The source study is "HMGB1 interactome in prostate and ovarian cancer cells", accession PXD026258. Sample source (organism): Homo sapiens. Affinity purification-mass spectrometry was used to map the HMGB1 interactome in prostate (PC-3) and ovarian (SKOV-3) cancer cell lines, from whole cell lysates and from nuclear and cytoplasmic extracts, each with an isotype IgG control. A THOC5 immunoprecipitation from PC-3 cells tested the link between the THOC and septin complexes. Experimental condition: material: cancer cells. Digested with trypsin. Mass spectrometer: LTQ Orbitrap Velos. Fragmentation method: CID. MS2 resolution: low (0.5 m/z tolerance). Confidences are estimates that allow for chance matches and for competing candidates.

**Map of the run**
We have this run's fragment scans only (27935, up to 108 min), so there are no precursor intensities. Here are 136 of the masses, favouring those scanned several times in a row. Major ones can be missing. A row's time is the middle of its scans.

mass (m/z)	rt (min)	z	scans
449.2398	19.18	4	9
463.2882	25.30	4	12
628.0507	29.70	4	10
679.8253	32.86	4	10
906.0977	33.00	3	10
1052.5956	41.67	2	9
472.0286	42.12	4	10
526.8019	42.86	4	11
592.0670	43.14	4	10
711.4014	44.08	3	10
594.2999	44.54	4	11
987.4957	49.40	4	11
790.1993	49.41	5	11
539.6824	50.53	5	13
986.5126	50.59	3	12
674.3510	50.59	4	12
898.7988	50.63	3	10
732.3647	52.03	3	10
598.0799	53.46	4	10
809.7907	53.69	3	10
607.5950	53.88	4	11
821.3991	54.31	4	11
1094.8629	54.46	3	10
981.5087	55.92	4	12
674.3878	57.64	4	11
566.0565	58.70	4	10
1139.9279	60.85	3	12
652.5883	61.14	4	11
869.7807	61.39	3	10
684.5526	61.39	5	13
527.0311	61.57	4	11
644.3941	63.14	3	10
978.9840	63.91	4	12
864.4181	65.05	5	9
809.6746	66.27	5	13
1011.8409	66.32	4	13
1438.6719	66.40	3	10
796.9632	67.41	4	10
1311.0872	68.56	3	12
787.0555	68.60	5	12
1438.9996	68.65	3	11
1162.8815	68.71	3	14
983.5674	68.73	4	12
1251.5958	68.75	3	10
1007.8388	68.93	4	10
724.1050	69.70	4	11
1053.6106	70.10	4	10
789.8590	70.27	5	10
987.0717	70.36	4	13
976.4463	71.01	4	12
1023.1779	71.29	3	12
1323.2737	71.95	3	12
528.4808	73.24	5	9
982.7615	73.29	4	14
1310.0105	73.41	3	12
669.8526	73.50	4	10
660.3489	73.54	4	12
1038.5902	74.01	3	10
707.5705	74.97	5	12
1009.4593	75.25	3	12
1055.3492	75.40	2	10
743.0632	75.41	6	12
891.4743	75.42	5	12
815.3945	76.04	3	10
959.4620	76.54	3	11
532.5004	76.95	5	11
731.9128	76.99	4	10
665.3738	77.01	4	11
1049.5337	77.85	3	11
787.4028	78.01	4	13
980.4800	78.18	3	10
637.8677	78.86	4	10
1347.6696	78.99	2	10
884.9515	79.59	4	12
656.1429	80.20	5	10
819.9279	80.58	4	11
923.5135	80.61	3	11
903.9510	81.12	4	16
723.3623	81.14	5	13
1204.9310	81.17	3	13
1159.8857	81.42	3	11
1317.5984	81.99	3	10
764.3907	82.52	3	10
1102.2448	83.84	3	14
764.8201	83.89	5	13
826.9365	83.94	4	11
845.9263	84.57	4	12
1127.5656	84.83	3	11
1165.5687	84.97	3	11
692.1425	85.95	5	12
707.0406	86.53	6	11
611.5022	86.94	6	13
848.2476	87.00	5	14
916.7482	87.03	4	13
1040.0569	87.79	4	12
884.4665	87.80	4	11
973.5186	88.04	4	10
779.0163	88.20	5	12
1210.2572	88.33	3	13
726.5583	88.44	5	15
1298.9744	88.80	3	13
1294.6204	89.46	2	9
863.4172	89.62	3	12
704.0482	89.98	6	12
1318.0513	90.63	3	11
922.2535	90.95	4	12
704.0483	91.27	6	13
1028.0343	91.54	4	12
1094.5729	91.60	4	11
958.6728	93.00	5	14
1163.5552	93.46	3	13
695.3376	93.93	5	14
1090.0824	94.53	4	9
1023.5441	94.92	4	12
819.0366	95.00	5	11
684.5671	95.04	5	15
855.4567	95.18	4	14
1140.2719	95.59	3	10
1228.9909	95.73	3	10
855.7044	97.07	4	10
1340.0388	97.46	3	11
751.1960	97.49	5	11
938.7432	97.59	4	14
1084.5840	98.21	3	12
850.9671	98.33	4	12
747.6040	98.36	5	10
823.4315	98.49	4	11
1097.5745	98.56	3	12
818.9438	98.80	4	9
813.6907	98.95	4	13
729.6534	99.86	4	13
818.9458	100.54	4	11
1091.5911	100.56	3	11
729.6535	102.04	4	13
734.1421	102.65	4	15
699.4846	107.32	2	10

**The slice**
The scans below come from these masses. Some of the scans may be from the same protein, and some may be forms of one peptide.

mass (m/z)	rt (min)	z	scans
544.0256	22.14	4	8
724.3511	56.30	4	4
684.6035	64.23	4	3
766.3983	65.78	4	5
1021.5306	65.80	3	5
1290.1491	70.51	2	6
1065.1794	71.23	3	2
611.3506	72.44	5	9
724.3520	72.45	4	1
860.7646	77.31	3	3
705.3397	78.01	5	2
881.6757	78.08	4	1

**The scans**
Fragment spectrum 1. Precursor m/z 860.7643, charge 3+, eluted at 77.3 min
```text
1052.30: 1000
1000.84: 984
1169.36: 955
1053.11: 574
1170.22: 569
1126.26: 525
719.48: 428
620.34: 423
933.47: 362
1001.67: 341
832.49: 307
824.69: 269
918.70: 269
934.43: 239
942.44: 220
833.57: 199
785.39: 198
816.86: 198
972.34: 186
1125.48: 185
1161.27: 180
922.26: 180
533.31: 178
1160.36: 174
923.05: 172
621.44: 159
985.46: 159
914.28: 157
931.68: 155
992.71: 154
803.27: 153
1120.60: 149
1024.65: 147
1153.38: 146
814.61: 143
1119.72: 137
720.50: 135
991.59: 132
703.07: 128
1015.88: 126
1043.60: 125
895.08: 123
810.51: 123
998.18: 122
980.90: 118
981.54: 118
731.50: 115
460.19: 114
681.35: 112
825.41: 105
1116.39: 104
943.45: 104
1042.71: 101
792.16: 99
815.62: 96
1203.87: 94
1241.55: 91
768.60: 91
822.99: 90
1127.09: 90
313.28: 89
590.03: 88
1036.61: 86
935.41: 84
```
Leading candidate: N[+0.9840]QSFCPTVNLDKLWTLVSEQTR
Estimated probability: 35%
Not ruled out: NQSFCPTVN[+0.9840]LDKLWTLVSEQTR - 30%; NQ[+0.9840]SFCPTVNLDKLWTLVSEQTR - 10%
The fragments leave the site open.
Fragment annotation (best match): b4-H2O+ at 460.19, y4+ at 533.31, y5+ at 620.34, y5+ isotope at 621.44, y6+ at 719.48, y6+ isotope at 720.50, b13++ at 731.50, b14++ at 824.69, y7+ at 832.49, y7+ isotope at 833.57, b16++ at 931.68, y8+ at 933.47, y8+ isotope at 934.43, y17++ at 1000.84, b18++ at 1024.65, y18++ at 1052.30, y9+ at 1119.72, b20++ at 1153.38, y20++ at 1169.36, b21++ at 1203.87

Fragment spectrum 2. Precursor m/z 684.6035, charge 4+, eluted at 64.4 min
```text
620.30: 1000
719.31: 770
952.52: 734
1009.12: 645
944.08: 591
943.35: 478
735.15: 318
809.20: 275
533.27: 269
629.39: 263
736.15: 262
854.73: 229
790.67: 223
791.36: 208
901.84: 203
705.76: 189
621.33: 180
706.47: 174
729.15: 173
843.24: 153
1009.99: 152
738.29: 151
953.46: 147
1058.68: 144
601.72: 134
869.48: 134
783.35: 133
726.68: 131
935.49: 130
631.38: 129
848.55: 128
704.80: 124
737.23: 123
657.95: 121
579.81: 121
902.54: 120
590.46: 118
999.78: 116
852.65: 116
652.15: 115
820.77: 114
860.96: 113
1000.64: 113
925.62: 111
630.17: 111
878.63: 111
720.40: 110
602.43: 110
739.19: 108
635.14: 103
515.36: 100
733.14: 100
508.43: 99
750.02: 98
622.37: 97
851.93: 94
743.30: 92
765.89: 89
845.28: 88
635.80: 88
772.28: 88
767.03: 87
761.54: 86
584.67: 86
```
Leading candidate: RNQSFCPTVNLDKLWTLVSEQTR
Estimated probability: 90%
Fragment annotation: y4+ at 533.27, y5+ at 620.30, y5+ isotope at 621.33, y6+ at 719.31, y6+ isotope at 720.40, b19+++ at 735.15, y14++ at 851.93, b15++ or y15++ at 901.84, b17++ at 1009.12, b18++ at 1058.68

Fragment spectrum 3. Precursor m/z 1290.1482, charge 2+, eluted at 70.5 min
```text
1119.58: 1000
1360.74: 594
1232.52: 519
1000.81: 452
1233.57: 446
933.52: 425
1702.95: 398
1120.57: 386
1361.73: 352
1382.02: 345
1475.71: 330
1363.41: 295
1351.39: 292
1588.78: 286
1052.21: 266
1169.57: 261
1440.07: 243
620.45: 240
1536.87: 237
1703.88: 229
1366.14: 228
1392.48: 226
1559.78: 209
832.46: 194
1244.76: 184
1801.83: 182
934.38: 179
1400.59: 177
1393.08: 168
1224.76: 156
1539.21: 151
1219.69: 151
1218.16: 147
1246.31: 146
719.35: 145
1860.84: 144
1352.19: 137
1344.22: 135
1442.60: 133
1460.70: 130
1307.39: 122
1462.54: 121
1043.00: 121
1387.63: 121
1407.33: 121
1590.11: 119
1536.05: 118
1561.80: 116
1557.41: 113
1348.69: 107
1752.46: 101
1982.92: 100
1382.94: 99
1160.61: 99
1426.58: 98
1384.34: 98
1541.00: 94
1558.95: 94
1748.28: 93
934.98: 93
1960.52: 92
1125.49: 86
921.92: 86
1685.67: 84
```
Leading candidate: NQSFCPTVNLDKLWTLVSEQTR
Estimated probability: 90%
Fragment annotation: y6+ at 719.35, y7+ at 832.46, y8+ at 933.52, y8+ isotope at 934.38, y17++ at 1000.81, y18++ at 1052.21, y9+ at 1119.58, y9+ isotope at 1120.57, y19++ at 1125.49, b11+ at 1219.69, y10+ at 1232.52, y10+ isotope at 1233.57, y11+ at 1360.74, y11+ isotope at 1361.73, b13+ at 1460.70, y12+ at 1475.71, y13+ at 1588.78, y14+ at 1702.95, y14+ isotope at 1703.88, b16+ at 1860.84

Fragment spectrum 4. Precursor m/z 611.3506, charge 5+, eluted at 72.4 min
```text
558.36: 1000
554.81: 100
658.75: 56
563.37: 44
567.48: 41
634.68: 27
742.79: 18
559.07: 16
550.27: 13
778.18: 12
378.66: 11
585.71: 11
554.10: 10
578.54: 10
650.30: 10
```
Leading candidate: unidentified

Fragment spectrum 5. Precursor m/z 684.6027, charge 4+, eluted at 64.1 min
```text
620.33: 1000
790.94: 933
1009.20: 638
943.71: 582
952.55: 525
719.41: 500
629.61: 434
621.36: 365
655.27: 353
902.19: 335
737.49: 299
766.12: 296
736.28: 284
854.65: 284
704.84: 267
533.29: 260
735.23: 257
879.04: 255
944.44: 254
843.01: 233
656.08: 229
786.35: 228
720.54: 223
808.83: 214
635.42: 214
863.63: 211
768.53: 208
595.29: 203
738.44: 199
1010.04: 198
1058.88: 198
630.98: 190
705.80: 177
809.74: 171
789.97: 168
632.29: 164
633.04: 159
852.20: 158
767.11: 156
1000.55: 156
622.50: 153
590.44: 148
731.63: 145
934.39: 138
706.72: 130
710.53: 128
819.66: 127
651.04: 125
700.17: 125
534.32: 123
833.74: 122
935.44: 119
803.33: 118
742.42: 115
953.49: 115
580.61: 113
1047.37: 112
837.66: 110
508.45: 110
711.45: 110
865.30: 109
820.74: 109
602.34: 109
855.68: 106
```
The same precursor as scan 2 and at about the same time. Shared peaks include scan 2's b17++, b18++, y4+, y5+, y6+ and y14++.
Leading candidate: RNQSFCPTVNLDKLWTLVSEQTR
Estimated probability: 90%
Fragment annotation: y4+ at 533.29, y4+ isotope at 534.32, y5+ at 620.33, y5+ isotope at 621.36, b11++ at 630.98, y6+ at 719.41, y6+ isotope at 720.54, b6+ at 736.28, y14++ at 852.20, b15++ at 902.19, b8+ at 934.39, b17++ at 1009.20, b18++ at 1058.88

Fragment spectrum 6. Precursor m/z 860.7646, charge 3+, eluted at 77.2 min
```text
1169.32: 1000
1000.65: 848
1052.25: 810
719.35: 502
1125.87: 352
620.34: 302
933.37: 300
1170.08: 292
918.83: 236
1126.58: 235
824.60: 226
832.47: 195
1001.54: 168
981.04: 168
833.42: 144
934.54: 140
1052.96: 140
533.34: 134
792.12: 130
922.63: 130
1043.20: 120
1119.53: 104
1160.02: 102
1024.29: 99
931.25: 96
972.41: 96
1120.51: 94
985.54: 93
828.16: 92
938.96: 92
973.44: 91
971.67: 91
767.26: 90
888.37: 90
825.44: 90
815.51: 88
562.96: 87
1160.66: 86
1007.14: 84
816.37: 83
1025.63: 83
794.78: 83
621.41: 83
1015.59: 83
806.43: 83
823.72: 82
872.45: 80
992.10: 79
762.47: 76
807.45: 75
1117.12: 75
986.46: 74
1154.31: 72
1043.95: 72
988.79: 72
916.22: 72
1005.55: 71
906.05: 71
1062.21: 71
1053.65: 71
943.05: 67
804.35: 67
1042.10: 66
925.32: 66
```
Relative to scan 3, the neutral mass is about 0.99 Da heavier. The peaks in common include scan 3's y6+, y7+, y8+, y9+, y17++, y18++ and y19++.
Leading candidate: N[+0.9840]QSFCPTVNLDKLWTLVSEQTR
Estimated probability: 55%
Not ruled out: NQ[+0.9840]SFCPTVNLDKLWTLVSEQTR - 15%; NQSFCPTVN[+0.9840]LDKLWTLVSEQTR - 15%
The fragments leave the site open.
Fragment annotation (best match): y4+ at 533.34, y5+ at 620.34, y5+ isotope at 621.41, y6+ at 719.35, b14-H2O++ or y7-NH3+ at 815.51, b14++ at 824.60, y7+ at 832.47, b16-H2O++ at 922.63, y8+ at 933.37, y8+ isotope at 934.54, y16-H2O++ at 943.05, b17++ at 981.04, y17++ at 1000.65, y18++ at 1052.25, y9+ at 1119.53, y9+ isotope at 1120.51, y19++ at 1125.87, y20++ at 1169.32

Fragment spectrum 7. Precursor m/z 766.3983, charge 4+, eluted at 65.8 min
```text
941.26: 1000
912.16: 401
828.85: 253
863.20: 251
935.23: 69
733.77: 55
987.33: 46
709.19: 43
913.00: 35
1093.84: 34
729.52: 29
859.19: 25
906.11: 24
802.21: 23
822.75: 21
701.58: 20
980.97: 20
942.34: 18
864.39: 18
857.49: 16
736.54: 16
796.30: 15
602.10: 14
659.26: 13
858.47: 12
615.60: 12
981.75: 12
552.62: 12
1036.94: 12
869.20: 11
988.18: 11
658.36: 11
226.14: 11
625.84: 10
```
Leading candidate: NQSFCPTVNLDKLWTLVSEQTRVNAAK
Estimated probability: 90%
Fragment annotation: y13++ at 709.19, y19+++ at 729.52, y14++ at 802.21, y22+++ at 828.85, y23+++ at 863.20, y24+++ at 912.16, y25+++ at 941.26, y19++ at 1093.84

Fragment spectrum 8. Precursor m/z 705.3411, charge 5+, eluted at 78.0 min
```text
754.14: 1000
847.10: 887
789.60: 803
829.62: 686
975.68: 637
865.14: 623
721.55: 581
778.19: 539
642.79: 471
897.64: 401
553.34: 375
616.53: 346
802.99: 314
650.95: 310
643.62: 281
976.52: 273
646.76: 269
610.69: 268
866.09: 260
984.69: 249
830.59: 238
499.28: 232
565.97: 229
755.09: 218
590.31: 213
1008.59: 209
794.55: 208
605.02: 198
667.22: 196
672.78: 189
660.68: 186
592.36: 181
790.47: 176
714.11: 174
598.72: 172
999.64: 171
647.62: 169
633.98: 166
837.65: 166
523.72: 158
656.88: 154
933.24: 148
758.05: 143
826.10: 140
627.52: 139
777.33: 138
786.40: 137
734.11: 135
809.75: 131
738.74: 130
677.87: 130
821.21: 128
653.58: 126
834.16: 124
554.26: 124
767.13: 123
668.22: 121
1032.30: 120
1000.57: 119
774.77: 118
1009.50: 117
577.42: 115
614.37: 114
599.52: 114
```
Leading candidate: GIKPQKDPDMAMEICATDAVDDMEEGLKVLMK at M+1
Estimated probability: 90%
Fragment annotation: b12++ or y18+++ at 656.88, b13++ at 721.55, y13++ at 754.14, b14++ at 778.19, y14++ at 789.60, b15++ at 829.62, y15++ at 847.10, b16++ at 865.14, y16++ at 897.64, y17++ at 933.24, y18++ at 984.69, b19++ at 1008.59

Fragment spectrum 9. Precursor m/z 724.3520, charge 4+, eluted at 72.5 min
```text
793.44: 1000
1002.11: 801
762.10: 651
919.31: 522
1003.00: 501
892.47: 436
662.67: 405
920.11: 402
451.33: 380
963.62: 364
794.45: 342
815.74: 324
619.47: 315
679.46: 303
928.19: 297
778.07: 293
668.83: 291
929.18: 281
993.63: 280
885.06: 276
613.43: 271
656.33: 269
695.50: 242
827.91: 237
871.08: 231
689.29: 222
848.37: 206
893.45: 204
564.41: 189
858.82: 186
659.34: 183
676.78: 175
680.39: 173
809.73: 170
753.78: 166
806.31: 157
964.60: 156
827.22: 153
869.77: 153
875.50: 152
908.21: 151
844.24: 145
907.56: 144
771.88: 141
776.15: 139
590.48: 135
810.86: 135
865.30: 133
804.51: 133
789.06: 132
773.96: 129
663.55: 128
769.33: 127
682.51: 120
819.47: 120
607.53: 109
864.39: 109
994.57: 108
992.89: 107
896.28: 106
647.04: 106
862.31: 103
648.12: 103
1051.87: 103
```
Leading candidate: QVHPDTGISSKAMGIMNSFVNDIFER at M+1
Estimated probability: 90%
Fragment annotation: y3+ at 451.33, y4+ at 564.41, y5+ at 679.46, y5+ isotope at 680.39, b15++ at 762.10, y6+ at 793.44, y6+ isotope at 794.45, b8+ at 848.37, y7-NH3+ or b17-H2O++ at 875.50, y7+ at 892.47, y7+ isotope at 893.45

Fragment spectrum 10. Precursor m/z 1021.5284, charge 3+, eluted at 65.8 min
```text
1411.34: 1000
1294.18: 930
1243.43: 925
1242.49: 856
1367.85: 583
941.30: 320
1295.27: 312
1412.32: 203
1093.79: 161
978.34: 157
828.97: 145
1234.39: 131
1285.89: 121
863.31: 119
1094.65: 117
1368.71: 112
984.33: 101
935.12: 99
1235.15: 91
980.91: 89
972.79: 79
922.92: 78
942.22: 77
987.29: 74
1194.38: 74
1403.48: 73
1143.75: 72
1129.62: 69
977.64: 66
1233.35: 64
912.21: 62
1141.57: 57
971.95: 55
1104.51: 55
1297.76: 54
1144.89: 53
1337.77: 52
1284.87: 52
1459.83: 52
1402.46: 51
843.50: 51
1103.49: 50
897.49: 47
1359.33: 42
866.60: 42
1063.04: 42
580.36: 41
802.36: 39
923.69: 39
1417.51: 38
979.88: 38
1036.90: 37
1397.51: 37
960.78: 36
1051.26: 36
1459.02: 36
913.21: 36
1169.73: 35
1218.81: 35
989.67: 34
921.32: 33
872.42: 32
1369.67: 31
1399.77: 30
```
Leading candidate: NQSFCPTVNLDKLWTLVSEQTRVNAAK
Estimated probability: 90%
Fragment annotation: b5+ at 580.36, y25+++ at 941.30, b17++ at 980.91, y19++ at 1093.79, y10+ at 1103.49, b10+ at 1104.51, y22++ at 1242.49, y23++ at 1294.18, y12-H2O+ at 1297.76

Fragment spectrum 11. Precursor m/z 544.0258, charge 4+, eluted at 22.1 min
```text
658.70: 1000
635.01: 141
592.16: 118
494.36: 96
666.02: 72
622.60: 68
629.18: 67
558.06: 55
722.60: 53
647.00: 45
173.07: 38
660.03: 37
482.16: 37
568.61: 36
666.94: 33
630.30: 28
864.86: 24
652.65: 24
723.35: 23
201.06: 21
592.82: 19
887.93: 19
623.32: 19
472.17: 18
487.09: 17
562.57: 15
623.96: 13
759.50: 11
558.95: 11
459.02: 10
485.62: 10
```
Leading candidate: EEIARQ[Deamidated]AAKMADEAILQER
Estimated probability: 15%
Not ruled out: EEIAR[Deamidated]QAAKMADEAILQER - 10%
The fragments leave the site open.
Fragment annotation (best match): b11-H2O++ or b11-NH3++ at 592.16, y11++ at 652.65, b12++ at 658.70

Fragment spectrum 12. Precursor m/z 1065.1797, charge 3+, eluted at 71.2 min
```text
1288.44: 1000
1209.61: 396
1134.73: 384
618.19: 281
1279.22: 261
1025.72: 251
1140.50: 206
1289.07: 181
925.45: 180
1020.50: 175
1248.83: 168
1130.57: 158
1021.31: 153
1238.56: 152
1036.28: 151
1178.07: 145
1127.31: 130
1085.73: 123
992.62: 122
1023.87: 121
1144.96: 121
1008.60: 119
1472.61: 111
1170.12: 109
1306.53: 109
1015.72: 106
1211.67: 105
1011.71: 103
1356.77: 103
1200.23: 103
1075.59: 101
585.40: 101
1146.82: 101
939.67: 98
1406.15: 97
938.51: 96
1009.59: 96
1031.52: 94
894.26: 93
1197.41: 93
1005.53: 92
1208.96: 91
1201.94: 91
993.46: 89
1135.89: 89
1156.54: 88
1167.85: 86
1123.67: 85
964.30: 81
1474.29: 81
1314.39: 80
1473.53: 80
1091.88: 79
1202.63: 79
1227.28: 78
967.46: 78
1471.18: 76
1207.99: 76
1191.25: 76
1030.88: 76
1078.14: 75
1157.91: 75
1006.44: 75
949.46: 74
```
Leading candidate: WTYDPYVPEPVPWLKSEISSTVPQGGME at M+1
Estimated probability: 90%
Fragment annotation: y6+ at 618.19, b7+ at 925.45, y10+ at 992.62, y10+ isotope at 993.46, y21++ at 1134.73, b19++ at 1144.96, b21++ at 1238.56, b10+ at 1248.83, b22++ at 1288.44, y24++ at 1314.39

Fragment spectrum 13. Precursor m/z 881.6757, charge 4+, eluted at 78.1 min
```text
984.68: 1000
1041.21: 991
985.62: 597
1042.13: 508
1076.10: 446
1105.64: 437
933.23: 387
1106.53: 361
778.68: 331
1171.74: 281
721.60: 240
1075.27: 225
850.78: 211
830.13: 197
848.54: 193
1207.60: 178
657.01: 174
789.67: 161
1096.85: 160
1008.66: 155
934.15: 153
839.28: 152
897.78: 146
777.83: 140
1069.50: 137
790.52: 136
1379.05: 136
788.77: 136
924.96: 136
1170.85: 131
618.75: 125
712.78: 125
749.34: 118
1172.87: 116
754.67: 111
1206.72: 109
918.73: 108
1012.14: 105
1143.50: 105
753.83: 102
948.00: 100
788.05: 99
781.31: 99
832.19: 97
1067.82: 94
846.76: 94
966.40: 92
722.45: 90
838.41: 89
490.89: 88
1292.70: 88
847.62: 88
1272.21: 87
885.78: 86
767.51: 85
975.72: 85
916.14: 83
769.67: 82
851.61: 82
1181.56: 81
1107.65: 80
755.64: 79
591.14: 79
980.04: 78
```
Leading candidate: GIKPQKDPDMAMEICATDAVDDMEEGLKVLMK at M+2
Estimated probability: 90%
Fragment annotation: b11++ at 591.14, b12++ or y18+++ at 657.01, b13++ at 721.60, b7-H2O+ at 749.34, b7+ at 767.51, y21+++ at 781.31, y23+++ at 848.54, y16++ at 897.78, y17++ at 933.23, y18++ at 984.68, b19++ at 1008.66, y19++ at 1041.21, y20++ at 1105.64, b11+ at 1181.56, y22++ at 1206.72, y23++ at 1272.21, y11+ at 1292.70

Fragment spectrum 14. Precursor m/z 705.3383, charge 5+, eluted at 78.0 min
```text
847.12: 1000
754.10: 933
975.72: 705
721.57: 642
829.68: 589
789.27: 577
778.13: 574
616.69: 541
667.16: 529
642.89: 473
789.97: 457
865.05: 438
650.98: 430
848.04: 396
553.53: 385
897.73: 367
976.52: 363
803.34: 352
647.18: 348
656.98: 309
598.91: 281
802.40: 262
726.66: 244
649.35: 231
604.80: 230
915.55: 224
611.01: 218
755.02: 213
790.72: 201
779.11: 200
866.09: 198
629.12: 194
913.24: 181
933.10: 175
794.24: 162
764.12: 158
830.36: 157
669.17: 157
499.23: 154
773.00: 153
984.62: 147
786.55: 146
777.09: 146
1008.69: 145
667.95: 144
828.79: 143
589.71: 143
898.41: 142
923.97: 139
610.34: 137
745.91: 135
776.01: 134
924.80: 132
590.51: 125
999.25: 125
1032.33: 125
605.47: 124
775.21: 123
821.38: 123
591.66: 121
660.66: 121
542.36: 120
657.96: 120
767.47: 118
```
Leading candidate: GIKPQKDPDMAMEICATDAVDDMEEGLKVLMK at M+1
Estimated probability: 85%
Fragment annotation: b12++ or y18+++ at 656.98, b13++ at 721.57, y13++ at 754.10, b7+ at 767.47, b14++ at 778.13, b15++ at 829.68, y15++ at 847.12, b16++ at 865.05, y16++ at 897.73, b17++ at 915.55, y17++ at 933.10, y18++ at 984.62, b19++ at 1008.69

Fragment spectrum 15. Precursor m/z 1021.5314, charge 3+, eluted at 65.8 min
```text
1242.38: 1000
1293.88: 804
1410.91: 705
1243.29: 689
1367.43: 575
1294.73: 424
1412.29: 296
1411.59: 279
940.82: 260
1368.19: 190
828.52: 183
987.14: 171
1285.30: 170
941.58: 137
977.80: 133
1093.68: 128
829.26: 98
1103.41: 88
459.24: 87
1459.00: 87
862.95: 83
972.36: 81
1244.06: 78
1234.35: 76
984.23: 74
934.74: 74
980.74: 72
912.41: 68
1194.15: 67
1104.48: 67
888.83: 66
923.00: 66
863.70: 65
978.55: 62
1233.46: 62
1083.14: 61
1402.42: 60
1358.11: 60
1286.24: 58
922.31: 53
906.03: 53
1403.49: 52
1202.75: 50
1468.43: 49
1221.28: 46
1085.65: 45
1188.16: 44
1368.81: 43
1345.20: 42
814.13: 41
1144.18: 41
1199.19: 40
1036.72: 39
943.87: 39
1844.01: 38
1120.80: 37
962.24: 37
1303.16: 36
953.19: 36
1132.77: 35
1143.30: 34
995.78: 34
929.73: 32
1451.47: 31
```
Same neutral mass as scan 7, at another charge and at about the same time. The peaks in common include scan 7's y19++, y22+++, y23+++ and y25+++.
Leading candidate: NQSFCPTVNLDKLWTLVSEQTRVNAAK
Estimated probability: 90%
Fragment annotation: b4-H2O+ at 459.24, y22+++ at 828.52, y23+++ at 862.95, y25+++ at 940.82, y18++ at 1036.72, y10-H2O+ at 1085.65, y19++ at 1093.68, y10+ at 1103.41, y20++ at 1143.30, y11+ at 1202.75, y22++ at 1242.38, y23++ at 1293.88, y24++ at 1367.43, y25++ at 1410.91, b26++ at 1459.00, y16+ at 1844.01

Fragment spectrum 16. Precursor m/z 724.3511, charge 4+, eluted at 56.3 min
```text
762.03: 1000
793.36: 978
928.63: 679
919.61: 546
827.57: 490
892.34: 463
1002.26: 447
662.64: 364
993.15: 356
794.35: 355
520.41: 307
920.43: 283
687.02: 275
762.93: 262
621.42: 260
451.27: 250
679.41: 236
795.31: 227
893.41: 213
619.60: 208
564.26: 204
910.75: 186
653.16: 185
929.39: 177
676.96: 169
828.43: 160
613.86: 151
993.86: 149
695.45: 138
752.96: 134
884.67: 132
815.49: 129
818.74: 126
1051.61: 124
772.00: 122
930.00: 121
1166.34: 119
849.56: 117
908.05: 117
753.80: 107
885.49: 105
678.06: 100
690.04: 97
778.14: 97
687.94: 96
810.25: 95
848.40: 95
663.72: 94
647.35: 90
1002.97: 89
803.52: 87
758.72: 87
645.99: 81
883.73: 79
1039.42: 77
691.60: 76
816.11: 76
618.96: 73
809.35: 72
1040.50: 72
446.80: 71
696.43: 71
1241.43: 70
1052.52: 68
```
Leading candidate: QVHPDTGISSKAMGIMNSFVNDIFER at M+1
Estimated probability: 90%
Fragment annotation: y7++ at 446.80, y3+ at 451.27, y8++ at 520.41, y4+ at 564.26, b13++ at 676.96, y5+ at 679.41, b15-H2O++ at 752.96, b15++ at 762.03, y6+ at 793.36, y6+ isotope at 794.35, b16++ at 827.57, b8+ at 848.40, b17++ at 884.67, y7+ at 892.34, y7+ isotope at 893.41, y8+ at 1039.42

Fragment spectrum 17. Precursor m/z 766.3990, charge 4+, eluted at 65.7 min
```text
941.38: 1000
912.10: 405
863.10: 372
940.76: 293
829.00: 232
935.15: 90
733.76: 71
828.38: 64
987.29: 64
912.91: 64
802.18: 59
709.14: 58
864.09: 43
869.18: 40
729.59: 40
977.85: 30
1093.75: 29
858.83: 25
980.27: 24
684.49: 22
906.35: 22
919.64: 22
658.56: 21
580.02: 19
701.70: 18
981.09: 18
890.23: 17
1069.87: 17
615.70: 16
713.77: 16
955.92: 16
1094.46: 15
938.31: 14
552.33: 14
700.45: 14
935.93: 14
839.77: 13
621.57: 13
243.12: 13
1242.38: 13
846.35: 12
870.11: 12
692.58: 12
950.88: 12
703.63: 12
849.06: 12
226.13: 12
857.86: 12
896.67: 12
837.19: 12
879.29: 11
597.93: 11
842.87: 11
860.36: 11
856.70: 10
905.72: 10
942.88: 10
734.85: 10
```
The same precursor as scan 7 and at about the same time. Recurring here: that scan's y13++, y14++, y19++, y19+++, y23+++ and y24+++.
Leading candidate: NQSFCPTVNLDKLWTLVSEQTRVNAAK
Estimated probability: 90%
Fragment annotation: y13++ at 709.14, y19+++ at 729.59, y14++ at 802.18, y15++ at 858.83, y23+++ at 863.10, y24+++ at 912.10, y25-H2O+++ at 935.15, y25+++ at 940.76, y17++ at 980.27, y19++ at 1093.75

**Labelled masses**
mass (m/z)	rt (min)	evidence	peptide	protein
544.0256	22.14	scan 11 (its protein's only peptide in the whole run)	EEIARQ[Deamidated]AAKMADEAILQER (only a guess)	NCOA5, if the peptide is right (rests on one peptide)
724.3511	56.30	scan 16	QVHPDTGISSKAMGIMNSFVNDIFER at M+1	H2BC14 (or a close relative)
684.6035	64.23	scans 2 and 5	RNQSFCPTVNLDKLWTLVSEQTR	RPL27A
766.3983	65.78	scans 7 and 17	NQSFCPTVNLDKLWTLVSEQTRVNAAK	RPL27A
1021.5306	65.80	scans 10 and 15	NQSFCPTVNLDKLWTLVSEQTRVNAAK	RPL27A
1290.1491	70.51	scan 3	NQSFCPTVNLDKLWTLVSEQTR	RPL27A
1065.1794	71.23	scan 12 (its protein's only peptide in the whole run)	WTYDPYVPEPVPWLKSEISSTVPQGGME at M+1	TSR1 (rests on one peptide)
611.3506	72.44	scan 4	unlabelled	-
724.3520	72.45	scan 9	QVHPDTGISSKAMGIMNSFVNDIFER at M+1	H2BC14 (or a close relative)
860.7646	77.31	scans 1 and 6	N[+0.9840]QSFCPTVNLDKLWTLVSEQTR (site uncertain)	RPL27A
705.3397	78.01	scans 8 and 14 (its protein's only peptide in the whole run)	GIKPQKDPDMAMEICATDAVDDMEEGLKVLMK at M+1	TSR1 (rests on one peptide)
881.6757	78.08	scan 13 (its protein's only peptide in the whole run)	GIKPQKDPDMAMEICATDAVDDMEEGLKVLMK at M+2	TSR1 (rests on one peptide)

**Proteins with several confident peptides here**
- Scans 2, 3, 5, 6, 7, 10, 15 and 17: 3 peptides of Large ribosomal subunit protein uL15 (RPL27A, P46776). These scans cover residues 65-92 of its 148 residues. Scan 1 may belong here too.
- Scans 8, 12, 13 and 14: 2 peptides of Pre-rRNA-processing protein TSR1 homolog (TSR1, Q2NL82). These scans cover residues 315-346 and 777-804 of its 804 residues.